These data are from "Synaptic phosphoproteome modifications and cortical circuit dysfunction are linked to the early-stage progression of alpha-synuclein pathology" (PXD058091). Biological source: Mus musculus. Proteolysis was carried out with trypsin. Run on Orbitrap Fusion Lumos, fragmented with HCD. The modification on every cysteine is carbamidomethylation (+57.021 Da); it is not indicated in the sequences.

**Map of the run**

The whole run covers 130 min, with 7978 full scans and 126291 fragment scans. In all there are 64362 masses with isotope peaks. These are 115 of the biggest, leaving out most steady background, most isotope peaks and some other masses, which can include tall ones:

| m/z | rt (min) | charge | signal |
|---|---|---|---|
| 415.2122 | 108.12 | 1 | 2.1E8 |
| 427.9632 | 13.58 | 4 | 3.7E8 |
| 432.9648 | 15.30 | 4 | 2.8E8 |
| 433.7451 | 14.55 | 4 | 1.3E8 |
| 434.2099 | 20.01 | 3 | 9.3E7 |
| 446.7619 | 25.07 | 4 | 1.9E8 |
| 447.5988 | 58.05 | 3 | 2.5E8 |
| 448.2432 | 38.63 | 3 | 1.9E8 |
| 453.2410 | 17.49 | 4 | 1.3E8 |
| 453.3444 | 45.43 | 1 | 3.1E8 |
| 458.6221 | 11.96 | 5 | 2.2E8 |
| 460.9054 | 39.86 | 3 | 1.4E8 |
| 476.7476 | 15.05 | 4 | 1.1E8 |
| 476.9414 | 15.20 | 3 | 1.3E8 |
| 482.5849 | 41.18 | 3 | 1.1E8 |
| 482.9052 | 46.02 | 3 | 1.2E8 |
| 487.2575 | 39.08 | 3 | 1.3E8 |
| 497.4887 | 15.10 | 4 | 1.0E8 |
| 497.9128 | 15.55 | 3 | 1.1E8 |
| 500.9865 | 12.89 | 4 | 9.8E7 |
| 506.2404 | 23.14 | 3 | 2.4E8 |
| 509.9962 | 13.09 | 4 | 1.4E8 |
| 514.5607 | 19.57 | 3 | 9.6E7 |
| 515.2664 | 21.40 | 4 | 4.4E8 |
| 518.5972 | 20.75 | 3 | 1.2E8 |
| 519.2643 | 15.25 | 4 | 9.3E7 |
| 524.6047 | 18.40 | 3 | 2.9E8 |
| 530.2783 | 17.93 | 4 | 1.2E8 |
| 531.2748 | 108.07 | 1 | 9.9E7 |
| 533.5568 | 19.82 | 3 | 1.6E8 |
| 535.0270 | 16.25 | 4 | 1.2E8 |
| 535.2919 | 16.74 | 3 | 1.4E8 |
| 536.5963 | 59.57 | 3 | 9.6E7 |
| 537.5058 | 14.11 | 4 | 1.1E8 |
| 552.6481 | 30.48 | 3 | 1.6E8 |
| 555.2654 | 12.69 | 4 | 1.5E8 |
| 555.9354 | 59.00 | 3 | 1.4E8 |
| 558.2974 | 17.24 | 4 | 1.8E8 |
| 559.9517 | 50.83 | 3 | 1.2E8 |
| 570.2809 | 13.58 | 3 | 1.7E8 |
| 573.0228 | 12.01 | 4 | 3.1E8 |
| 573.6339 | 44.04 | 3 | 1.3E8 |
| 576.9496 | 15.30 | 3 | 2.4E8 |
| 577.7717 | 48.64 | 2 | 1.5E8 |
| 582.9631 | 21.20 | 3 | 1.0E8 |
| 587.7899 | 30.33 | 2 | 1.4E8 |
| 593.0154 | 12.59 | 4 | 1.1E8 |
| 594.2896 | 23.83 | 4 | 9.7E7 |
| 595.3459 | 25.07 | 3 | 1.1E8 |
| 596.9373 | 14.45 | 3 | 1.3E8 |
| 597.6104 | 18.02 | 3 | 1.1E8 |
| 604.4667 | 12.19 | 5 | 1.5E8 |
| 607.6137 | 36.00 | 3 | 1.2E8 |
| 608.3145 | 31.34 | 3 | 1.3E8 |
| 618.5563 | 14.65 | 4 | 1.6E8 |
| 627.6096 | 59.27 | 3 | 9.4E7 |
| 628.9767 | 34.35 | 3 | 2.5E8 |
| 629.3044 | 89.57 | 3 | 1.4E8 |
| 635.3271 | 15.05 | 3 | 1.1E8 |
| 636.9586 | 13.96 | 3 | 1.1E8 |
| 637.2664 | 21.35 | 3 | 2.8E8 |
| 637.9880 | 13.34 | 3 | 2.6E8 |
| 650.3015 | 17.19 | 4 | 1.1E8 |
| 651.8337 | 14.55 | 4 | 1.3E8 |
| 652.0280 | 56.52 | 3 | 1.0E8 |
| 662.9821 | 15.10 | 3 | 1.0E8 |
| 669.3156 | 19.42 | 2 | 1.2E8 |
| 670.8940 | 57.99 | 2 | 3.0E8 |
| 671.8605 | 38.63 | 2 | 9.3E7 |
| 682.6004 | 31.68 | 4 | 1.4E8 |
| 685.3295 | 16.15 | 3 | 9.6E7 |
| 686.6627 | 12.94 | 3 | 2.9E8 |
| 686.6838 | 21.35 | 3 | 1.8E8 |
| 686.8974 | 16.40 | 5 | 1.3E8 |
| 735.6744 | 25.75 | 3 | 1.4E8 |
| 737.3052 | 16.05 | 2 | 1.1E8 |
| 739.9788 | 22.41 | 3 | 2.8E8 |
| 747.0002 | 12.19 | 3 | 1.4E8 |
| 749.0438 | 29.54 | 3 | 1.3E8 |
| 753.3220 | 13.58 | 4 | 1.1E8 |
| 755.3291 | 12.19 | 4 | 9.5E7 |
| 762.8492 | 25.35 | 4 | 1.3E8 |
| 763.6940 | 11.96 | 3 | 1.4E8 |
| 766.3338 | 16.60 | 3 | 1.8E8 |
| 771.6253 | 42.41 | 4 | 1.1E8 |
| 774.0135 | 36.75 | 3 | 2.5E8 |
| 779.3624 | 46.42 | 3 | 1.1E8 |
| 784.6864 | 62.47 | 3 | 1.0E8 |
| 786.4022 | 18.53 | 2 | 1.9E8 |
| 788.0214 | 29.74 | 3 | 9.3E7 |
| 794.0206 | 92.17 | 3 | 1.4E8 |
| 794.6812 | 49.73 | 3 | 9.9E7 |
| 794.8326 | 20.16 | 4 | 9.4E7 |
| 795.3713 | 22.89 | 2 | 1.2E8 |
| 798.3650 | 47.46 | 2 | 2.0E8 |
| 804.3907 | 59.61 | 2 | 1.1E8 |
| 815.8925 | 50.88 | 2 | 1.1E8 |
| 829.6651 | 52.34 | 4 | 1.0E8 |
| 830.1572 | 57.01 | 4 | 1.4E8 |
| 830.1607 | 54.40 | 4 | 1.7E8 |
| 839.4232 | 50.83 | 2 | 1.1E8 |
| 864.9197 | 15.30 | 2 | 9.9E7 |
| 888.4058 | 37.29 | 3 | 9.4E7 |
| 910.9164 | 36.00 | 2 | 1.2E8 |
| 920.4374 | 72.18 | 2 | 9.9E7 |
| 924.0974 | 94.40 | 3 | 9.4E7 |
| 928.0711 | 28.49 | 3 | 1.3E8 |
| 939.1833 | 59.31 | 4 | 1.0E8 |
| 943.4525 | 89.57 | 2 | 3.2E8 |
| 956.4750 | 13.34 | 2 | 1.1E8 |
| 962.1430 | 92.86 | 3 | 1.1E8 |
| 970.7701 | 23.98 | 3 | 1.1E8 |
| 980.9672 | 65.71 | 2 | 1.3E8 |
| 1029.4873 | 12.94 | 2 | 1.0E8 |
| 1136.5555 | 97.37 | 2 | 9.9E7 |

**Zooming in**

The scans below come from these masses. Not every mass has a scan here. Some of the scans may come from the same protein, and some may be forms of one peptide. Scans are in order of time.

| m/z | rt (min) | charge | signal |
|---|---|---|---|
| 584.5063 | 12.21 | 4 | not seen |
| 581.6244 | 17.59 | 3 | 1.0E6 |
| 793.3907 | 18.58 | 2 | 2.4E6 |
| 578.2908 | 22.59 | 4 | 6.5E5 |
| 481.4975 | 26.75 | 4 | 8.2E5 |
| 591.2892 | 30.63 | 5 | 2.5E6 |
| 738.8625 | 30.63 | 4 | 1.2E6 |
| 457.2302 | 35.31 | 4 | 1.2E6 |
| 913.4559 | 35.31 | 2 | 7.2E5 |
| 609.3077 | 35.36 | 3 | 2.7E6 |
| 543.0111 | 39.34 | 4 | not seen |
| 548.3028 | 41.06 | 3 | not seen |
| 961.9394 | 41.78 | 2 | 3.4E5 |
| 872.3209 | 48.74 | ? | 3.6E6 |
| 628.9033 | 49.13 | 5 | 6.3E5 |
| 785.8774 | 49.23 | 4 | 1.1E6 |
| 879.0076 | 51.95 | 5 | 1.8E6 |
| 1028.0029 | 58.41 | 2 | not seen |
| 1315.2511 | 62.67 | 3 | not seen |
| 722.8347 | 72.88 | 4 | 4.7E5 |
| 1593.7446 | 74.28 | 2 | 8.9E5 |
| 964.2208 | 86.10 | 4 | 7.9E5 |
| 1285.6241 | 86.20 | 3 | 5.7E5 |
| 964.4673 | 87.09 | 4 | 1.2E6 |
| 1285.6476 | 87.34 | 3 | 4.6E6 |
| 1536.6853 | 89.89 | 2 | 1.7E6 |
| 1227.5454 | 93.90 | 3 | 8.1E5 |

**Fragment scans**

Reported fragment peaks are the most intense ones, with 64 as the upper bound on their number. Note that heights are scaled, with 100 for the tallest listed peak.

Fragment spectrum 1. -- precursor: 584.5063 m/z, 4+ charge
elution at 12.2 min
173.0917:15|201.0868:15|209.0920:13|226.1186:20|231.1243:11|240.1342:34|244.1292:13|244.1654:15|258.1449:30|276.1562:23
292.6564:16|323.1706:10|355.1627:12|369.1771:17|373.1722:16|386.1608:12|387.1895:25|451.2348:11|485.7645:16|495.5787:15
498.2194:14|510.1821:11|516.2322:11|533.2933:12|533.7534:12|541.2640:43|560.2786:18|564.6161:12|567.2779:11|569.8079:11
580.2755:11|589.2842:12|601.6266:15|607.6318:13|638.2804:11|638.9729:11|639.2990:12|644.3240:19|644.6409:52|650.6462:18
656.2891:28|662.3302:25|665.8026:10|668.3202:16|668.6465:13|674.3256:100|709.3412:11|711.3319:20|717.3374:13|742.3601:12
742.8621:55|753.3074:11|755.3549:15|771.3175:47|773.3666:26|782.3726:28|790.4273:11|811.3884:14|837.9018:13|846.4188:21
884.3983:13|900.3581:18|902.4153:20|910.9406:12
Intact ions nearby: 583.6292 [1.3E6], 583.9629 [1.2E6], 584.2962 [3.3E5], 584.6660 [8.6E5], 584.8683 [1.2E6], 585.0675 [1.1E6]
Match: GPDVEAYCLRCECKYEER via the M+1 peak
Reliability: tentative, 40%
Competing matches: none of these - tentative, 60%
From: Transmembrane protein 9B (Tmem9b, Q9JJR8), if the peptide is right
Peak annotations: 884.40 is y6, 369.18 is b4, 498.22 is b5, 656.29 is y9-18^2

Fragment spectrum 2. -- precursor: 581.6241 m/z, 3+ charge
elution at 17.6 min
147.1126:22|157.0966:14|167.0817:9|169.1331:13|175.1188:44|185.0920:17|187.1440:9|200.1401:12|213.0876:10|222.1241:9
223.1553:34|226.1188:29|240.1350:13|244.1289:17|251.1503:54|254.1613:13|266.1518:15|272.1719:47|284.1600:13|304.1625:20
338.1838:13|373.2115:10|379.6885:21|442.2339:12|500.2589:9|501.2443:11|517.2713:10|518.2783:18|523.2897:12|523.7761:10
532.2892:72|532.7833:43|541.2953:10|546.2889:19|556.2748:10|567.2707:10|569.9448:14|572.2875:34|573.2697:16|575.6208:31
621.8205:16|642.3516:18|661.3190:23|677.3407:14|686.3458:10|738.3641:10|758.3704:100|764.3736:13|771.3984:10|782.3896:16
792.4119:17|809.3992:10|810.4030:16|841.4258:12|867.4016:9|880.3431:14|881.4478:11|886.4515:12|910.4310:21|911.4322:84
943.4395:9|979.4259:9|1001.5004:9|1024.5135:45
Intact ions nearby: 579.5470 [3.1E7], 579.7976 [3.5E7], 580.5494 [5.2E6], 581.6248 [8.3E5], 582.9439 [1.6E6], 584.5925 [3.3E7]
Match: EDKQLQDKPDLEER
Reliability: confident, 99%
Competing matches: nothing close
From: Calcium-independent phospholipase A2-gamma (Pnpla8, Q8K1N1)
Peak annotations: 175.12 is y1, 304.16 is y2, 546.29 is y4, 661.32 is y5, 758.37 is y6, 379.69 is y6^2, 1001.50 is y8, 501.24 is y8^2, 621.82 is y10^2, 556.27 is y9-18^2, 677.34 is y11-17^2, 575.62 is precursor-18^3

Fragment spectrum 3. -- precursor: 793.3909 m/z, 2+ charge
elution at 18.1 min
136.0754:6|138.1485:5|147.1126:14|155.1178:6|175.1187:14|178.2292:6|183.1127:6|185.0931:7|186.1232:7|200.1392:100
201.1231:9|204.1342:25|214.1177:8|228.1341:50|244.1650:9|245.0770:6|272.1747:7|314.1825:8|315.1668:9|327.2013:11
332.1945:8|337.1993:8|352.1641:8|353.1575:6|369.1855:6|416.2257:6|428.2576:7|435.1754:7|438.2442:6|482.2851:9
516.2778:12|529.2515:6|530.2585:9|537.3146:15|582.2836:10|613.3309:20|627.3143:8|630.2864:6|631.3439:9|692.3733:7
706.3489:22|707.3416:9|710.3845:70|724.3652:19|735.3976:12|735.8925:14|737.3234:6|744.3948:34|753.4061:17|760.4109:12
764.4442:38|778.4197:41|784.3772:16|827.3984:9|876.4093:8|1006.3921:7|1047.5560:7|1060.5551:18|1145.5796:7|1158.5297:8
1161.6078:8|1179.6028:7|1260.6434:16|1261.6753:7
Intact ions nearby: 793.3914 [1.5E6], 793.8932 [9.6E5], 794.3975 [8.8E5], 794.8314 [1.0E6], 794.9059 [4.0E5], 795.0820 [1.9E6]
Match: M(ox)HRLRGCCARPR
Reliability: tentative, 60%
Competing matches: none of these - tentative, 40%
From: 5'(3')-deoxyribonucleotidase, mitochondrial (Nt5m, Q8VCE6), if the peptide is right
Peak annotations: 175.12 is y1, 272.17 is y2, 876.41 is y7, 1145.58 is y9, 710.38 is b5, 1158.53 is b9, 706.35 is b11^2, 482.29 is y4-17, 692.37 is b5-18, 784.38 is precursor-18^2

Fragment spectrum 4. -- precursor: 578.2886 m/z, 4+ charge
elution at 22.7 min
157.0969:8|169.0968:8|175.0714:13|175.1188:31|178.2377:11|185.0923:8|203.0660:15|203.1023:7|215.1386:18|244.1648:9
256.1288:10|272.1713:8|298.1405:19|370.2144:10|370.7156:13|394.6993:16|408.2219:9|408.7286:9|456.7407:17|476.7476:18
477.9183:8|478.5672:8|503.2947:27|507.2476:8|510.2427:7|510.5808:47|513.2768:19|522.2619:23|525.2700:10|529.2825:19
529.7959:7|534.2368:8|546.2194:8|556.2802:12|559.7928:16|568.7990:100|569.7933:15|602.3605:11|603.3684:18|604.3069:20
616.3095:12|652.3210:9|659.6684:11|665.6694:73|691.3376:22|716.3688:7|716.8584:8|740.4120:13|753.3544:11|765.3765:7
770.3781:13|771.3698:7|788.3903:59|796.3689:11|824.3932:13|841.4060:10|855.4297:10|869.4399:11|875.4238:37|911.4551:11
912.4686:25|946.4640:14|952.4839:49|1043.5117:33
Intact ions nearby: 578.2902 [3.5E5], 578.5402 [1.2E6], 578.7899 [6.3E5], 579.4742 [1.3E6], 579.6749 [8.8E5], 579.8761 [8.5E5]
Match: DSLPSGPREEAKPASPSSVQDR
Reliability: fairly confident, 90%
Competing matches: nothing close
From: Transport and Golgi organization protein 1 homolog (Mia3, Q8BI84)
Peak annotations: 175.12 is y1, 604.31 is y5, 691.34 is y6, 788.39 is y7, 394.70 is y7^2, 875.42 is y8, 946.46 is y9, 1043.51 is y10, 522.26 is y10^2, 665.67 is y19^3, 203.07 is b2, 770.38 is y7-18, 771.37 is y7-17, 298.14 is b3-18, 175.07 is a2, 256.13 is int(PAS)

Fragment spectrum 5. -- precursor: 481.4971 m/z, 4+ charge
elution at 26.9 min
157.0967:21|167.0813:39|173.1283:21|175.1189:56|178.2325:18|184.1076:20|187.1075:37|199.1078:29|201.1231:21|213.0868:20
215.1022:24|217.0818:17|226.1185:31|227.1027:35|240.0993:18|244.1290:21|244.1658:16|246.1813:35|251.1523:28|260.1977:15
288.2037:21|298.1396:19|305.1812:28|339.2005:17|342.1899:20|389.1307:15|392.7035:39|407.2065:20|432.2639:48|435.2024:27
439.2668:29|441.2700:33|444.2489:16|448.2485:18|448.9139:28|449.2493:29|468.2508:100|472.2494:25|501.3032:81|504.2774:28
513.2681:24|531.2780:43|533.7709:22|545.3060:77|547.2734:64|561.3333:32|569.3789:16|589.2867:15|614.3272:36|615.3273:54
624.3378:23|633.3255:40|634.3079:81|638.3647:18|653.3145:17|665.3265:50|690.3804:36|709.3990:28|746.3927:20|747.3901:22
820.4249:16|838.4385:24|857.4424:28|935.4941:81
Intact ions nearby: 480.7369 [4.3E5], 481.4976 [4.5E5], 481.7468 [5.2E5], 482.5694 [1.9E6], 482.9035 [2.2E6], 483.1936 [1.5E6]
Match: DKLSSPTQMPEAHPVSAK
Reliability: confident, 99%
Competing matches: nothing close
From: Calcium-independent phospholipase A2-gamma (Pnpla8, Q8K1N1)
Peak annotations: 305.18 is y3, 501.30 is y5, 251.15 is y5^2, 638.36 is y6, 709.40 is y7, 838.44 is y8, 935.49 is y9, 468.25 is y9^2, 533.77 is y10^2, 244.13 is b2, 444.25 is b4, 531.28 is b5, 857.44 is b8, 201.12 is y2-17, 820.42 is y8-18, 589.29 is y11-17^2, 226.12 is b2-18, 227.10 is b2-17, 339.20 is b3-18, 513.27 is b5-18, 634.31 is b12-18^2, 298.14 is int(PEA)

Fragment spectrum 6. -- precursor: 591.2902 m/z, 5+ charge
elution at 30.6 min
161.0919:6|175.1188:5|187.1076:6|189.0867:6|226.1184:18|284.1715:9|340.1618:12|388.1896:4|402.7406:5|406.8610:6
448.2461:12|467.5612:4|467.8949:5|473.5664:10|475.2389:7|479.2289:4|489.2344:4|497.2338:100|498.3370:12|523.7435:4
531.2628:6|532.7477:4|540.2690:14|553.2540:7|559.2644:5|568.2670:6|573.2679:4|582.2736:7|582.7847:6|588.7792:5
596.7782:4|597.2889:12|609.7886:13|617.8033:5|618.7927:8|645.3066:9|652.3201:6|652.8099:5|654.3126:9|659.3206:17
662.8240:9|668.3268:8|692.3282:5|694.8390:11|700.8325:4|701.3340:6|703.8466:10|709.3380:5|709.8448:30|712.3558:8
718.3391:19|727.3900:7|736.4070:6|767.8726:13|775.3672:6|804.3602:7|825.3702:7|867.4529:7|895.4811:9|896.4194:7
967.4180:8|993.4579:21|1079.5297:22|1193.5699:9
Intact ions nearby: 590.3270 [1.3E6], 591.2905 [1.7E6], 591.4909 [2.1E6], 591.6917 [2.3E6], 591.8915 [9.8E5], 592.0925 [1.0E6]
Match: VPGNFHVSTHSATAQPQNPDMTHTIHK
Reliability: fairly confident, 90%
Competing matches: nothing close
From: Endoplasmic reticulum-Golgi intermediate compartment protein 1 (Ergic1, Q9DC16)
Peak annotations: 284.17 is y2, 736.41 is y6, 867.45 is y7, 1079.53 is y9, 540.27 is y9^2, 1193.57 is y10, 597.29 is y10^2, 709.84 is y12^2, 473.57 is y12^3, 652.32 is b6, 617.80 is b12^2, 668.33 is b13^2, 703.85 is b14^2, 767.87 is b15^2, 531.26 is y9-18^2, 588.78 is y10-17^2, 652.81 is y11-17^2, 700.83 is y12-18^2, 701.33 is y12-17^2, 659.32 is b13-18^2, 694.84 is b14-18^2, 340.16 is int(PQN), 553.25 is int(PGNFH)

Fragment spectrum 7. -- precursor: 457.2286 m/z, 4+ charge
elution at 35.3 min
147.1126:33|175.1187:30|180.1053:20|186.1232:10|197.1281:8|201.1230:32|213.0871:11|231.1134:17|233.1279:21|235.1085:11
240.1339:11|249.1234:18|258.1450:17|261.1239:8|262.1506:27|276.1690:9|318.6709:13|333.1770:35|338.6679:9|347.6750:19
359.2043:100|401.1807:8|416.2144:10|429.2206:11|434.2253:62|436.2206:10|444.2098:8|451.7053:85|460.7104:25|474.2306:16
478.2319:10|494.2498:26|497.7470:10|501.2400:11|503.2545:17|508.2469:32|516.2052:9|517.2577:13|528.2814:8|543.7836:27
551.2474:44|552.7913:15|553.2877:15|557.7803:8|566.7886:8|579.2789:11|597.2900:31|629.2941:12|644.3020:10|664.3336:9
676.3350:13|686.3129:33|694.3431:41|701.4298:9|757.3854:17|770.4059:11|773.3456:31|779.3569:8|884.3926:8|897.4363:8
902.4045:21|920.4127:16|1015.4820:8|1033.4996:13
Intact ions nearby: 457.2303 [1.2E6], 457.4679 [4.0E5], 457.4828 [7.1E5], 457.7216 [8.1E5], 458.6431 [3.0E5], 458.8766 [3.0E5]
Match: EFKDREDLVPYTGEK
Reliability: confident, 99%
Competing matches: nothing close
From: Tropomodulin-1 (Tmod1, P49813)
Peak annotations: 147.11 is y1, 333.18 is y3, 434.23 is y4, 597.29 is y5, 694.34 is y6, 347.68 is y6^2, 436.22 is y11^3, 676.34 is b5, 920.41 is b7, 460.71 is b7^2, 1033.50 is b8, 517.26 is b8^2, 566.79 is b9^2, 258.15 is y2-18, 416.21 is y4-18, 579.28 is y5-18, 902.40 is b7-18, 451.71 is b7-18^2, 1015.48 is b8-18, 508.25 is b8-18^2, 557.78 is b9-18^2, 249.12 is a2, 197.13 is int(VP), 233.13 is int(PY-28), 261.12 is int(PY), 276.17 is int(FK), 401.18 is int(DRE), 516.21 is int(DRED)

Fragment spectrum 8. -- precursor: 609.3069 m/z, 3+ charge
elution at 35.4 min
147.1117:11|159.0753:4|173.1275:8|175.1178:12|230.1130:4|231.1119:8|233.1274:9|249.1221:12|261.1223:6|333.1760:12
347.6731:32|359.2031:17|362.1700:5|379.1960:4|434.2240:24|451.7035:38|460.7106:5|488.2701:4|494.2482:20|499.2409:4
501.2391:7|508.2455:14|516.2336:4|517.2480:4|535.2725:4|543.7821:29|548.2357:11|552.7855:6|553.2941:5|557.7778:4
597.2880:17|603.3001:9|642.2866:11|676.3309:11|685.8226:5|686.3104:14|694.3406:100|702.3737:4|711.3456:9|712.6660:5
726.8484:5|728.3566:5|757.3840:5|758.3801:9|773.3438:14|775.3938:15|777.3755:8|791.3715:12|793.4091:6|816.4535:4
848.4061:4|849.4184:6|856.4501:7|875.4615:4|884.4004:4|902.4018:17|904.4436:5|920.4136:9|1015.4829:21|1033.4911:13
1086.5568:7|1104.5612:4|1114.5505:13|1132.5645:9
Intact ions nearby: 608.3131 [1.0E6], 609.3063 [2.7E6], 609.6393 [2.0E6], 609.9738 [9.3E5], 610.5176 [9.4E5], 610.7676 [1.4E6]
The same neutral mass as scan 7, in a different charge state and at about the same time. Shared peaks include scan 7's b8, b8^2, y1, y3, y4, y5, y6 and y6^2.
Match: EFKDREDLVPYTGEK
Reliability: confident, 99%
Competing matches: nothing close
From: Tropomodulin-1 (Tmod1, P49813)
Peak annotations: 147.11 is y1, 333.18 is y3, 434.22 is y4, 597.29 is y5, 694.34 is y6, 347.67 is y6^2, 793.41 is y7, 711.35 is y12^2, 775.39 is y13^2, 676.33 is b5, 920.41 is b7, 460.71 is b7^2, 1033.49 is b8, 517.25 is b8^2, 1132.56 is b9, 902.40 is b7-18, 451.70 is b7-18^2, 1015.48 is b8-18, 508.25 is b8-18^2, 1114.55 is b9-18, 557.78 is b9-18^2, 249.12 is a2, 1104.56 is a9, 603.30 is precursor-18^3, 159.08 is int(TG), 233.13 is int(PY-28), 261.12 is int(PY), 362.17 is int(PYT), 548.24 is int(PYTGE)

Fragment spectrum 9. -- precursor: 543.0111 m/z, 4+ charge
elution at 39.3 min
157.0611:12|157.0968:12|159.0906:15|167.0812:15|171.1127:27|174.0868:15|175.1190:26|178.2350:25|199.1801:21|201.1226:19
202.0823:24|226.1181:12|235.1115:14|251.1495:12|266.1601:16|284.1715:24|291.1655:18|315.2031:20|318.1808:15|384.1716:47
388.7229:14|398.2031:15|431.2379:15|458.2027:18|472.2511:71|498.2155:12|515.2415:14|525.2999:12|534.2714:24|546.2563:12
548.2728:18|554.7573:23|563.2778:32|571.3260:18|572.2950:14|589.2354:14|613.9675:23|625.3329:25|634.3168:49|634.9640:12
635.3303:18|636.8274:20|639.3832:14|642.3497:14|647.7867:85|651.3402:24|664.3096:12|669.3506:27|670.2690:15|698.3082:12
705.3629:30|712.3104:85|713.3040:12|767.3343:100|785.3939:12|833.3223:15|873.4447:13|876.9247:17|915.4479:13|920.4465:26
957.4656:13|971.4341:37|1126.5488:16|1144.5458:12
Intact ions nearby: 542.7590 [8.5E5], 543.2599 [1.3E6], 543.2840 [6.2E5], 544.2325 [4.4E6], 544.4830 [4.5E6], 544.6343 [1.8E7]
Match: GASNSDDIHKEDFNELLHK
Reliability: fairly confident, 90%
Competing matches: nothing close
From: WD repeat domain 17 (Wdr17, E9Q271)
Peak annotations: 284.17 is y2, 639.38 is y5, 636.83 is y10^2, 705.36 is y11^2, 876.92 is y14^2, 920.45 is y15^2, 613.97 is y15^3, 266.16 is y2-18, 1126.55 is y9-18

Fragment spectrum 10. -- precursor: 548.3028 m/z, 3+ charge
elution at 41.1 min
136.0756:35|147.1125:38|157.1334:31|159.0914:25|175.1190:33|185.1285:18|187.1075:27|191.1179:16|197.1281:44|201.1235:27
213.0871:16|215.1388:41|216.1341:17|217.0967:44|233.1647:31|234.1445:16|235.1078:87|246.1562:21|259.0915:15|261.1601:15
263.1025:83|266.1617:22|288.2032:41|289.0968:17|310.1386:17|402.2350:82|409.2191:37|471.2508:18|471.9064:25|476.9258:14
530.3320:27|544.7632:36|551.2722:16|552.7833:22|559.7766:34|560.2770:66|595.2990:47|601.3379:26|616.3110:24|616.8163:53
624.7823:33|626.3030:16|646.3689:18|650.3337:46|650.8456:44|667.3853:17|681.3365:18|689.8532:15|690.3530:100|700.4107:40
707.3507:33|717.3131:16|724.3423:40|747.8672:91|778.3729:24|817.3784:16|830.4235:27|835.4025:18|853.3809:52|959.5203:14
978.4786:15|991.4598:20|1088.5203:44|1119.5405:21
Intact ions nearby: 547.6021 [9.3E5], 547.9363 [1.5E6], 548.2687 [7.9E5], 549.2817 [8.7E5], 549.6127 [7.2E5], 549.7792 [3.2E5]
Match: DVKPENFLVGRPGSK
Reliability: fairly confident, 90%
Competing matches: nothing close
From: Casein kinase I isoform gamma-2 (Csnk1g2, Q8BVP5)
Peak annotations: 147.11 is y1, 234.14 is y2, 601.34 is y6, 700.41 is y7, 650.85 is y12^2, 216.13 is y2-18, 551.27 is b5-18, 187.11 is a2
Probable second peptide in the scan: ELEEWYAR (2+, m/z 548.26): 175.12 is y1, 246.16 is y2, 409.22 is y3, 595.30 is y4, 724.34 is y5, 853.38 is y6

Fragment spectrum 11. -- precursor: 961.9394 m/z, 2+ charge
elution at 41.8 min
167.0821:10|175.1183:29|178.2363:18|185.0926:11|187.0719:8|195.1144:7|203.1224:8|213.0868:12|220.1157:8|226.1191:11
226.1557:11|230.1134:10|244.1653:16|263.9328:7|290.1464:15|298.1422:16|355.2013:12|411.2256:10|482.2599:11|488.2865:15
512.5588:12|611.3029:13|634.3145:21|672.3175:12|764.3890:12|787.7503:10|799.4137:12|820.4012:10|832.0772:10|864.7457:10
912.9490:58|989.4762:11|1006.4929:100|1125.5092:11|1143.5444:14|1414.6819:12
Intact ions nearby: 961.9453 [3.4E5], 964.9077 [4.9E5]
Match: S(ph)LDIAEAHPQFSKEDR
Reliability: confident, 99%
Competing matches: nothing close
From: BR serine/threonine kinase 2 (Brsk2, G3UWV4)
Peak annotations: 175.12 is y1, 290.15 is y2, 634.31 is y5, 1006.49 is y8, 1143.54 is y9, 672.32 is y11^2, 1414.68 is y12, 764.39 is y13^2, 989.48 is y8-17, 298.14 is b3-98, 411.23 is b4-98, 482.26 is b5-98, 611.30 is b6-98, 912.95 is precursor-98^2, 226.12 is int(PQ)

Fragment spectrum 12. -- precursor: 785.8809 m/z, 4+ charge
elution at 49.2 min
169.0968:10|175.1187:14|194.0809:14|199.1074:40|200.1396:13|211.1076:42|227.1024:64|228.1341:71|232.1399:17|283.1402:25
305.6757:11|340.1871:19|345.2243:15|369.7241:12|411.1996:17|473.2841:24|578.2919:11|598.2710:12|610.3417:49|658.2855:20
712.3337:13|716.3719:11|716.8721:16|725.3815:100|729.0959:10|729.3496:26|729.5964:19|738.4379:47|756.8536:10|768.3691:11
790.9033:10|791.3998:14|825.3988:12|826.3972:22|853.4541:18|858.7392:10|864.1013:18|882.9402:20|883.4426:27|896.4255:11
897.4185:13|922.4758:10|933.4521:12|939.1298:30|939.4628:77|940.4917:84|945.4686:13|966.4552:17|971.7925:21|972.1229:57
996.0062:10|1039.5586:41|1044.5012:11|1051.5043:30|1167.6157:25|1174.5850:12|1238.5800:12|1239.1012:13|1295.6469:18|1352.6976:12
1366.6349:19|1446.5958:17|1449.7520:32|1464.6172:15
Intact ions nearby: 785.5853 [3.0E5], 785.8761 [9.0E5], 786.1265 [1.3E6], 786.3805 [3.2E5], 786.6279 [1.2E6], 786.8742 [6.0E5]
Match: VQPEIEELDRS(ph)PSMPGQQVSDKHQLGR
Reliability: fairly confident, 95%
Competing matches: VQPEIEELDRSPS(ph)MPGQQVSDKHQLGR - doubtful, 5%
Same sequence; the site is what is uncertain.
From: Synaptotagmin-5 (Syt5, Q9R0N5)
Peak annotations, taking the likeliest candidate: 175.12 is y1, 232.14 is y2, 345.22 is y3, 473.28 is y4, 610.34 is y5, 305.68 is y5^2, 738.44 is y6, 369.72 is y6^2, 853.45 is y7, 940.49 is y8, 1039.56 is y9, 1167.62 is y10, 1352.70 is y12, 1449.75 is y13, 725.38 is y13^2, 790.90 is y14^2, 882.94 is y16^2, 966.46 is y17^2, 1044.50 is y18^2, 858.74 is y22^3, 896.43 is y23^3, 971.79 is y25^3, 729.10 is y25^4, 228.13 is b2, 825.40 is b7, 922.48 is y8-18, 716.37 is y13-18^2, 716.87 is y13-17^2, 211.11 is b2-17, 200.14 is a2, 199.11 is int(PE-28), 227.10 is int(PE), 283.14 is int(PGQ), 340.19 is int(PEI), 411.20 is int(PGQQ), 598.27 is int(PEIEE), 729.35 is y25^4 M+1, 729.60 is y25^4 M+2, 791.40 is y14^2 M+1, 883.44 is y16^2 M+1, 972.12 is y25^3 M+1

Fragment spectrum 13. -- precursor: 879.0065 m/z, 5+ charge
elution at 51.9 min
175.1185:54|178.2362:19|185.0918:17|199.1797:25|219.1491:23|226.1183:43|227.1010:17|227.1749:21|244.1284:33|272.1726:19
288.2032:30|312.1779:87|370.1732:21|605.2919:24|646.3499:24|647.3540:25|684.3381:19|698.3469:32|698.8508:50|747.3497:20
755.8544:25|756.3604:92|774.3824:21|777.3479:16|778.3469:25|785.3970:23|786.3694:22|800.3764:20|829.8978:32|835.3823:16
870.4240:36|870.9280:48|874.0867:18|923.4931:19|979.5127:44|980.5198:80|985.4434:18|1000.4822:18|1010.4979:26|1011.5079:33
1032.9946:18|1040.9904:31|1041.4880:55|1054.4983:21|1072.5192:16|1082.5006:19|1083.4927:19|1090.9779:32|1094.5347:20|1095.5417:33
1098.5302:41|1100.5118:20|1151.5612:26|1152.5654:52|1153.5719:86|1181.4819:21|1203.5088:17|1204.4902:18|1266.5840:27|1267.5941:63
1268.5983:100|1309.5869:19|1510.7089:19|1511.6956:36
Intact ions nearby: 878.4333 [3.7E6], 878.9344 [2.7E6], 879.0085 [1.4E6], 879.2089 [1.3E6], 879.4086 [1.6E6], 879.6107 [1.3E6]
Match: none found

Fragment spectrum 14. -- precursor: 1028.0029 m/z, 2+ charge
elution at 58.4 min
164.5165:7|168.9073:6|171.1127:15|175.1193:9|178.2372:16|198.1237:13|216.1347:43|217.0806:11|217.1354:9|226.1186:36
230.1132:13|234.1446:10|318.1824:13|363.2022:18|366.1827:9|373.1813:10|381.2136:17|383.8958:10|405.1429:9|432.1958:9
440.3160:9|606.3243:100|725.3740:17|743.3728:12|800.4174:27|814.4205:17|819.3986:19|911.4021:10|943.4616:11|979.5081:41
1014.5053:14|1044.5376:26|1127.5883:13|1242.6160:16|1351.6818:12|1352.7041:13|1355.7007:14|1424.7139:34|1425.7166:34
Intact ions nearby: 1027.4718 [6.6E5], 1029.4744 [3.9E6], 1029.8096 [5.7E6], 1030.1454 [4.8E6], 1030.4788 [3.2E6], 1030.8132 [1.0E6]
Match: AVFSKS(ph)LDIAEAHPQFSK
Reliability: leaning, 75%
Competing matches: AVFS(ph)KSLDIAEAHPQFSK - doubtful, 25%
Same sequence; the site is what is uncertain.
From: BR serine/threonine kinase 2 (Brsk2, G3UWV4)
Peak annotations, taking the likeliest candidate: 234.14 is y2, 381.21 is y3, 606.32 is y5, 743.37 is y6, 814.42 is y7, 943.46 is y8, 1014.51 is y9, 1127.59 is y10, 1242.62 is y11, 1355.70 is y12, 171.11 is b2, 318.18 is b3, 216.13 is y2-18, 363.20 is y3-18, 725.37 is y6-18, 1424.71 is y13-98, 911.40 is b8-17, 1351.68 is b13-98, 198.12 is int(PQ-28), 226.12 is int(PQ), 217.14 is y2-18 M+1, 1425.72 is y13-98 M+1

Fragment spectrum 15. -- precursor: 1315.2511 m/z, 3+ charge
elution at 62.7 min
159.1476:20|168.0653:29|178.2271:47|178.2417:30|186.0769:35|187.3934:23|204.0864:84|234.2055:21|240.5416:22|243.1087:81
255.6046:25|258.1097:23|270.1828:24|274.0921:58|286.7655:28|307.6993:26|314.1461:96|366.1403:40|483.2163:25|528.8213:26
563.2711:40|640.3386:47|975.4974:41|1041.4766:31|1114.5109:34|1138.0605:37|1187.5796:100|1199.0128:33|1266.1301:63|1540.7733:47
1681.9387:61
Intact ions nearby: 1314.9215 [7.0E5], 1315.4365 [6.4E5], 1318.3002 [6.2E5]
Match: NQALNS(ph)TN(deam)GELNTDDPTAGHSNAPIAAPAEVEVADETK via the M+1 peak
Reliability: tentative, 40%
Competing matches: NQALN(deam)S(ph)TNGELNTDDPTAGHSNAPIAAPAEVEVADETK via the M+1 peak - doubtful, 10%; NQALNS(ph)TNGELN(deam)TDDPTAGHSNAPIAAPAEVEVADETK via the M+1 peak - doubtful, 5%; none of these - tentative, 45%
From: Casein kinase I isoform gamma-2 (Csnk1g2, Q8BVP5), if the peptide is right
Peak annotations, taking the likeliest candidate: 563.27 is y5, 1187.58 is y11, 1138.06 is y23^2, 243.11 is b2, 314.15 is b3

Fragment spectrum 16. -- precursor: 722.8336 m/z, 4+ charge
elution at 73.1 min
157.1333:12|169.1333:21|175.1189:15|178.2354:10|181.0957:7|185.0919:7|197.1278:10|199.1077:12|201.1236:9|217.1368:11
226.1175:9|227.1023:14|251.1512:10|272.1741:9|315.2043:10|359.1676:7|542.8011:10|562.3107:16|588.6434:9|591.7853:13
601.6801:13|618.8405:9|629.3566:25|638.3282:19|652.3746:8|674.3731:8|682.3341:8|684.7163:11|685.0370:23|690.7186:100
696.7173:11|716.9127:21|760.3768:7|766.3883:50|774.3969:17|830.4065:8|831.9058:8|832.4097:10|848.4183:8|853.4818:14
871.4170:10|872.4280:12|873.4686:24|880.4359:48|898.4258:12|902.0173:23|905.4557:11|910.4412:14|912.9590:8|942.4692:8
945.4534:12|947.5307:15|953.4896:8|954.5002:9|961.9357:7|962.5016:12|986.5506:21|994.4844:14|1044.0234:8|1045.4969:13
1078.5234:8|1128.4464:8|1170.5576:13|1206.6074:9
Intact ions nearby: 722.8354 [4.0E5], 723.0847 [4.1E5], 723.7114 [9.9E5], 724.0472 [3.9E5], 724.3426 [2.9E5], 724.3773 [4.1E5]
Match: DCDCLHVVEPMPVRGPDVEAYCLR via the M+1 peak
Reliability: fairly confident, 90%
Competing matches: nothing close
From: Transmembrane protein 9B (Tmem9b, Q9JJR8)
Peak annotations: 175.12 is y1, 682.33 is y5, 910.44 is y7, 766.39 is y13^2, 831.91 is y14^2, 880.44 is y15^2, 994.48 is y17^2, 1044.02 is y18^2, 871.42 is y22^3, 1128.45 is b9, 832.41 is y14^2 M+1

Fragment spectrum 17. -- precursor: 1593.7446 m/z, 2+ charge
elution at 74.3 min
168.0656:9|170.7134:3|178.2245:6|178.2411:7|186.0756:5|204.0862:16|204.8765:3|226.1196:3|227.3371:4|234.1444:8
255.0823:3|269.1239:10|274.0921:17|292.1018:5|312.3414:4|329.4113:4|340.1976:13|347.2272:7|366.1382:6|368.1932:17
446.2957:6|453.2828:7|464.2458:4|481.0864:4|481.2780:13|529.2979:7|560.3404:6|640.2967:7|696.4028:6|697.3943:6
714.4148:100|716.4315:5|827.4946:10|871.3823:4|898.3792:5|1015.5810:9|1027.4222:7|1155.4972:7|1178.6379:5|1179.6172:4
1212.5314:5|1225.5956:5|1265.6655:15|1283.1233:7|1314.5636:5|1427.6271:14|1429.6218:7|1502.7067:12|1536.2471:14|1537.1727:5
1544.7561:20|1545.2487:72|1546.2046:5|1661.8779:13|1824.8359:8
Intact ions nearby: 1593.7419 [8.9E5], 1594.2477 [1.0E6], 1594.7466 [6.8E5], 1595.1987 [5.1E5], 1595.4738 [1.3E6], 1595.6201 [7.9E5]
Match: IS(ph)LNDDEEEKGTNPEGLSYSTLPGNVISK
Reliability: confident, 98%
Competing matches: nothing close
From: Adhesion G protein-coupled receptor B3 (Adgrb3, Q80ZF8)
Peak annotations: 234.14 is y2, 347.23 is y3, 446.30 is y4, 560.34 is y5, 714.41 is y7, 827.49 is y8, 1015.58 is y10, 1178.64 is y11, 1265.67 is y12, 1661.88 is y16, 1537.17 is y28^2, 696.40 is y7-18, 697.39 is y7-17, 640.30 is b6-98, 898.38 is b8-98, 1027.42 is b9-98, 1155.50 is b10-98, 1212.53 is b11-98, 1427.63 is b13-98, 1544.76 is precursor-98^2, 269.12 is int(PGN), 368.19 is int(PGNV), 481.28 is int(PGNVI), 1545.25 is precursor-98^2 M+1

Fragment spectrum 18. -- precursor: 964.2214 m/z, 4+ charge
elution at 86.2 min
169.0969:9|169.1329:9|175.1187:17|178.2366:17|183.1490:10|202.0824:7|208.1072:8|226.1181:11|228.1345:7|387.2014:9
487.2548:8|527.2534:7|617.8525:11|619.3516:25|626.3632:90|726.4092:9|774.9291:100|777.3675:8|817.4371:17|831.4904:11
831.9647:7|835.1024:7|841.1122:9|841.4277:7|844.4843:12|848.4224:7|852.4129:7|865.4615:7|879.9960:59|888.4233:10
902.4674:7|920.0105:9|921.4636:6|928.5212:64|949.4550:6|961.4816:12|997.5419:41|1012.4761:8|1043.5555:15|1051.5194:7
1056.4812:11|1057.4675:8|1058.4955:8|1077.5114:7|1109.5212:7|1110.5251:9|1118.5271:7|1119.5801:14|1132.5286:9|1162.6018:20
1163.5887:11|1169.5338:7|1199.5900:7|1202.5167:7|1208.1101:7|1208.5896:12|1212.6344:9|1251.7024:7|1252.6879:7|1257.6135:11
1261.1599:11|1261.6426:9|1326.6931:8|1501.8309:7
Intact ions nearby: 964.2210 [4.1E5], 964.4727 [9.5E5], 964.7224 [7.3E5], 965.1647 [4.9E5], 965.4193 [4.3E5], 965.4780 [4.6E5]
Match: GLLSQNGSFGPSPVSGGECS(ph)PPLPAEPPGRPLSATLSR
Reliability: tentative, 40%
Competing matches: GLLSQNGSFGPSPVS(ph)GGECSPPLPAEPPGRPLSATLSR - doubtful, 10%; GLLSQNGSFGPS(ph)PVSGGECSPPLPAEPPGRPLSATLSR - doubtful, 5%; none of these - tentative, 45%
Same sequence; the site is what is uncertain.
From: Transport and Golgi organization protein 1 homolog (Mia3, Q8BI84), if the peptide is right
Peak annotations, taking the likeliest candidate: 175.12 is y1, 844.48 is y8, 1251.70 is y12, 626.36 is y12^2, 726.41 is y14^2, 774.93 is y15^2, 880.00 is y17^2, 928.52 is y18^2, 619.35 is y18^3, 961.48 is b10, 617.85 is y12-17^2, 920.01 is y18-17^2, 1208.11 is y24-98^2, 169.10 is int(PA), 202.08 is int(SGG)

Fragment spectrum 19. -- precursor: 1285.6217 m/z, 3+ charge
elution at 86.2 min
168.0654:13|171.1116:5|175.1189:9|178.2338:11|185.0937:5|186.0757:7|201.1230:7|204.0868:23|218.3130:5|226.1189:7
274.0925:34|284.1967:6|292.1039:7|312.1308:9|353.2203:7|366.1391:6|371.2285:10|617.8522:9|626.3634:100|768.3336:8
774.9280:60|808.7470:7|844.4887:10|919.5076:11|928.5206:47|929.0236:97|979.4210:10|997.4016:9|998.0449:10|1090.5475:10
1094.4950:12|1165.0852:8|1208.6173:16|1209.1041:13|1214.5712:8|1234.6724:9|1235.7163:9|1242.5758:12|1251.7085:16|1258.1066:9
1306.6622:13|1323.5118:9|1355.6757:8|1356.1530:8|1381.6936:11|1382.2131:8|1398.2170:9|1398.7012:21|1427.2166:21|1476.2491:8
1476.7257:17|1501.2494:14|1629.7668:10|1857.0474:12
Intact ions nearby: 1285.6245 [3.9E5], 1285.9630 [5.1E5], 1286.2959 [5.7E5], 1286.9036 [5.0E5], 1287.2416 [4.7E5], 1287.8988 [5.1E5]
Match: GLLSQNGSFGPSPVSGGECS(ph)PPLPAEPPGRPLSATLSR via the M+1 peak
Reliability: doubtful, 20%
Competing matches: GLLSQNGSFGPS(ph)PVSGGECSPPLPAEPPGRPLSATLSR via the M+1 peak - doubtful, 20%; GLLSQN(deam)GS(ph)FGPSPVSGGECSPPLPAEPPGRPLSATLSR - doubtful, 15%; GLLSQNGSFGPSPVS(ph)GGECSPPLPAEPPGRPLSATLSR via the M+1 peak - doubtful, 5%; none of these - tentative, 40%
From: Transport and Golgi organization protein 1 homolog (Mia3, Q8BI84), if the peptide is right
Peak annotations, taking the likeliest candidate: 175.12 is y1, 844.49 is y8, 1251.71 is y12, 626.36 is y12^2, 774.93 is y15^2, 928.52 is y18^2, 171.11 is b2, 284.20 is b3, 371.23 is b4, 617.85 is y12-17^2, 1398.22 is y28-98^2, 353.22 is b4-18, 929.02 is y18^2 M+1

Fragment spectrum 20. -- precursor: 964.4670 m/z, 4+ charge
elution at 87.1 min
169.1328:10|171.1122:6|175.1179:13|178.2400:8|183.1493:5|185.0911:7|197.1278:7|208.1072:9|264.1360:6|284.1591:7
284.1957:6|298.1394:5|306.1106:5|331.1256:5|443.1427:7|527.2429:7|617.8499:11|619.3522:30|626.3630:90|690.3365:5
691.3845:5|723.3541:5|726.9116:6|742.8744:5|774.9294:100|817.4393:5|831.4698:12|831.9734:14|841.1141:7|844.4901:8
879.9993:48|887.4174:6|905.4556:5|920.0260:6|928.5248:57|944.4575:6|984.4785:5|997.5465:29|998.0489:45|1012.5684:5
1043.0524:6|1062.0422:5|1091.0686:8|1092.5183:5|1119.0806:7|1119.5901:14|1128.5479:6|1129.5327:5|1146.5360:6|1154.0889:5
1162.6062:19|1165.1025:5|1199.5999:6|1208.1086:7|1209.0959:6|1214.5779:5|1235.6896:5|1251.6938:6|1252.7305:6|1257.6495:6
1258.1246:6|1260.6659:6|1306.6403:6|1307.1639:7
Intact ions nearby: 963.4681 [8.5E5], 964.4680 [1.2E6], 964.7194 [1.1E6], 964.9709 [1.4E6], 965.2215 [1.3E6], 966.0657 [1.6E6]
Match: GLLSQN(deam)GSFGPSPVS(ph)GGECSPPLPAEPPGRPLSATLSR
Reliability: leaning, 70%
Competing matches: GLLSQNGSFGPSPVSGGECS(ph)PPLPAEPPGRPLSATLSR via the M+1 peak - doubtful, 15%; none of these - doubtful, 15%
From: Transport and Golgi organization protein 1 homolog (Mia3, Q8BI84)
Peak annotations, taking the likeliest candidate: 175.12 is y1, 844.49 is y8, 626.36 is y12^2, 774.93 is y15^2, 831.47 is y16^2, 880.00 is y17^2, 928.52 is y18^2, 619.35 is y18^3, 1306.64 is y25^2, 171.11 is b2, 284.20 is b3, 1146.54 is b12, 617.85 is y12-17^2, 1043.05 is y20-18^2, 1208.11 is y24-98^2, 1257.65 is y25-98^2, 887.42 is b9-18, 944.46 is b10-18, 1128.55 is b12-18, 1129.53 is b12-17, 169.13 is int(PV-28), 185.09 is int(PS), 197.13 is int(PV), 284.16 is int(SPV), 298.14 is int(PAE), 331.13 is int(SQN(deam)), 831.97 is y16^2 M+1

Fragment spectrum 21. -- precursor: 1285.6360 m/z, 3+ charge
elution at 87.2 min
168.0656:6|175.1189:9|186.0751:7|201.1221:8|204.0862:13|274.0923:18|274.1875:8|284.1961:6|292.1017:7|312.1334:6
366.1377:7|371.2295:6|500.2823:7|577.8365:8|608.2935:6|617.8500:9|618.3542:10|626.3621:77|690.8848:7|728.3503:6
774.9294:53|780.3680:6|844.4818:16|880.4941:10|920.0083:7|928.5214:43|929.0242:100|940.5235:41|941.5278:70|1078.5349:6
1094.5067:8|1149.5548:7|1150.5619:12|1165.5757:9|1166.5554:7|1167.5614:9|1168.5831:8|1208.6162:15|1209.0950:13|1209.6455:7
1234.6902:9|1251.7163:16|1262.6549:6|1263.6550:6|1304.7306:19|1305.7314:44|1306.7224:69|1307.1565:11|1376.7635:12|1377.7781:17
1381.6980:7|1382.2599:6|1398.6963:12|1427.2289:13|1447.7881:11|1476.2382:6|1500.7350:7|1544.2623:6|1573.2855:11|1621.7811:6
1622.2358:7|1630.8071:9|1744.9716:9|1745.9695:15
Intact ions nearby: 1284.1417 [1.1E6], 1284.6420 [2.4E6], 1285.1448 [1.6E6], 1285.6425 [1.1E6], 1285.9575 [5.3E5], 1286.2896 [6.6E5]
Match: GLLSQNGSFGPSPVSGGECS(ph)PPLPAEPPGRPLSATLSR via the M+1 peak
Reliability: doubtful, 35%
Competing matches: GLLSQNGSFGPS(ph)PVSGGECSPPLPAEPPGRPLSATLSR via the M+1 peak - doubtful, 25%; GLLSQNGSFGPSPVS(ph)GGECSPPLPAEPPGRPLSATLSR via the M+1 peak - doubtful, 15%; GLLSQN(deam)GSFGPS(ph)PVSGGECSPPLPAEPPGRPLSATLSR - doubtful, 10%; none of these - doubtful, 15%
From: Transport and Golgi organization protein 1 homolog (Mia3, Q8BI84)
Peak annotations, taking the likeliest candidate: 175.12 is y1, 844.48 is y8, 577.84 is y11^2, 1251.72 is y12, 626.36 is y12^2, 690.88 is y13^2, 774.93 is y15^2, 928.52 is y18^2, 284.20 is b3, 371.23 is b4, 1234.69 is y12-17, 617.85 is y12-17^2, 920.01 is y18-17^2, 618.35 is y12-17^2 M+1, 929.02 is y18^2 M+1

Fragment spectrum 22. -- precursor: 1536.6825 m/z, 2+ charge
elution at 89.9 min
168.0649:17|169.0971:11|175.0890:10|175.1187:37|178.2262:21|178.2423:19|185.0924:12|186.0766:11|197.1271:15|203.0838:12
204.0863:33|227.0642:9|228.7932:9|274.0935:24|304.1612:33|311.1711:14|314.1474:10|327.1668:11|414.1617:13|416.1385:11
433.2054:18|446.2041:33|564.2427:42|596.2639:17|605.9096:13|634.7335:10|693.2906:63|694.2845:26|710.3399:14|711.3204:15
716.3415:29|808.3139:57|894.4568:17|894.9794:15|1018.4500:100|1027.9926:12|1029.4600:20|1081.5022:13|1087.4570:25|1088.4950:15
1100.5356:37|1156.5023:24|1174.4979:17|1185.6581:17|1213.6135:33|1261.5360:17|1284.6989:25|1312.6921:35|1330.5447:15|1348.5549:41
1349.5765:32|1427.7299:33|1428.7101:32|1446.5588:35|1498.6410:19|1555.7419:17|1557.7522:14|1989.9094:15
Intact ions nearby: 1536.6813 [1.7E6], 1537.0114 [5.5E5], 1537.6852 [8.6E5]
Match: no peptide assigned

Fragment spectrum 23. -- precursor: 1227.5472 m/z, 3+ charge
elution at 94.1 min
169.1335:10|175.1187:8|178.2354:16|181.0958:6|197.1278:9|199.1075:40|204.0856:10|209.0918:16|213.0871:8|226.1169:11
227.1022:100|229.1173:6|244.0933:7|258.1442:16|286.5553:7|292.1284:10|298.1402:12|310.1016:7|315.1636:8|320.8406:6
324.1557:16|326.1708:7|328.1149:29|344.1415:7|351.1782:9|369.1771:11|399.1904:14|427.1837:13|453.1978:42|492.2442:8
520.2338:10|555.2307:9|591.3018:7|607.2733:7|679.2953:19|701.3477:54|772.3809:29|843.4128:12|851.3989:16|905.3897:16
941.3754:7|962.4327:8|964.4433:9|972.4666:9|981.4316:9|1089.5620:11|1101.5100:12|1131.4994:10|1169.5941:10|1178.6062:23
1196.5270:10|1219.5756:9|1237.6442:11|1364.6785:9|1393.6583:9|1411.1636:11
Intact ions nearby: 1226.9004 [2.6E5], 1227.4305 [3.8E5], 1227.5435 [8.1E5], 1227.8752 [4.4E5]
Match: no reliable match

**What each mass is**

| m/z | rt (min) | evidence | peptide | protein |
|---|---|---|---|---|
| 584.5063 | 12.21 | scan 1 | GPDVEAYCLRCECKYEER via the M+1 peak (only a guess) | Tmem9b, if the peptide is right |
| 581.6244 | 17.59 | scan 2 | EDKQLQDKPDLEER | Pnpla8 |
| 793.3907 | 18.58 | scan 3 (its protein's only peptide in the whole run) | M(ox)HRLRGCCARPR (uncertain) | Nt5m, if the peptide is right (rests on one peptide) |
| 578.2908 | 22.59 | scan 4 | DSLPSGPREEAKPASPSSVQDR | Mia3 |
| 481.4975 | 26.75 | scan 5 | DKLSSPTQMPEAHPVSAK | Pnpla8 |
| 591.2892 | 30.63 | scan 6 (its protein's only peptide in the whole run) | VPGNFHVSTHSATAQPQNPDMTHTIHK | Ergic1 (rests on one peptide) |
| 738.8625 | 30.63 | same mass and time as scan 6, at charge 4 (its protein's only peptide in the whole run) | VPGNFHVSTHSATAQPQNPDMTHTIHK | Ergic1 (rests on one peptide) |
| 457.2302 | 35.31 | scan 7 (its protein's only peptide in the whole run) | EFKDREDLVPYTGEK | Tmod1 (rests on one peptide) |
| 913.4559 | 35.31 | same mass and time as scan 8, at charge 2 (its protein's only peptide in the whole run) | EFKDREDLVPYTGEK | Tmod1 (rests on one peptide) |
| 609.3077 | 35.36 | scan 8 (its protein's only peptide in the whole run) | EFKDREDLVPYTGEK | Tmod1 (rests on one peptide) |
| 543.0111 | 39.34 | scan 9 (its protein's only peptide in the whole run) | GASNSDDIHKEDFNELLHK | Wdr17 (rests on one peptide) |
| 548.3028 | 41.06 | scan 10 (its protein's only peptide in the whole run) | DVKPENFLVGRPGSK | Csnk1g2 (rests on one peptide) |
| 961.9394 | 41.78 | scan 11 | S(ph)LDIAEAHPQFSKEDR | Brsk2 |
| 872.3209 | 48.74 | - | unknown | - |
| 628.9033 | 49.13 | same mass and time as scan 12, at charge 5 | VQPEIEELDRS(ph)PSMPGQQVSDKHQLGR (site uncertain) | Syt5 |
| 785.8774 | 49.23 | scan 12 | VQPEIEELDRS(ph)PSMPGQQVSDKHQLGR (site uncertain) | Syt5 |
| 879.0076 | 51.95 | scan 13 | unknown | - |
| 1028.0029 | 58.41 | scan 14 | AVFSKS(ph)LDIAEAHPQFSK (site uncertain) | Brsk2 |
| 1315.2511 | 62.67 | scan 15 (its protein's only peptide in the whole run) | NQALNS(ph)TN(deam)GELNTDDPTAGHSNAPIAAPAEVEVADETK via the M+1 peak (only a guess) | Csnk1g2, if the peptide is right (rests on one peptide) |
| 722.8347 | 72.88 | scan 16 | DCDCLHVVEPMPVRGPDVEAYCLR via the M+1 peak | Tmem9b |
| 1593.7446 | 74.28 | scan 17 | IS(ph)LNDDEEEKGTNPEGLSYSTLPGNVISK | Adgrb3 |
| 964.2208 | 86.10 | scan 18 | GLLSQNGSFGPSPVSGGECS(ph)PPLPAEPPGRPLSATLSR (only a guess) | Mia3, if the peptide is right |
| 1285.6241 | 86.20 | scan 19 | GLLSQNGSFGPSPVSGGECS(ph)PPLPAEPPGRPLSATLSR via the M+1 peak (only a guess) | Mia3, if the peptide is right |
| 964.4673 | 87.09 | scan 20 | GLLSQN(deam)GSFGPSPVS(ph)GGECSPPLPAEPPGRPLSATLSR (modification uncertain) | Mia3 |
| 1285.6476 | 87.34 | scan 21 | GLLSQNGSFGPSPVSGGECS(ph)PPLPAEPPGRPLSATLSR via the M+1 peak (modification uncertain) | Mia3 |
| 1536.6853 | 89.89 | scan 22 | unknown | - |
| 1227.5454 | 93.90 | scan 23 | unknown | - |

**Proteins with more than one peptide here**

- Scans 2 and 5: 2 peptides of Calcium-independent phospholipase A2-gamma (Pnpla8, Q8K1N1). These scans cover residues 224-237 and 261-278 of its 776 residues.
- Scans 4, 20 and 21: 2 peptides of Transport and Golgi organization protein 1 homolog (Mia3, Q8BI84). These scans cover residues 1686-1723 and 1901-1922 of its 1930 residues. Scans 18 and 19 may belong here too.
- Scans 11 and 14: 2 peptides of BR serine/threonine kinase 2 (Brsk2, G3UWV4). These scans cover residues 412-432 of its 697 residues.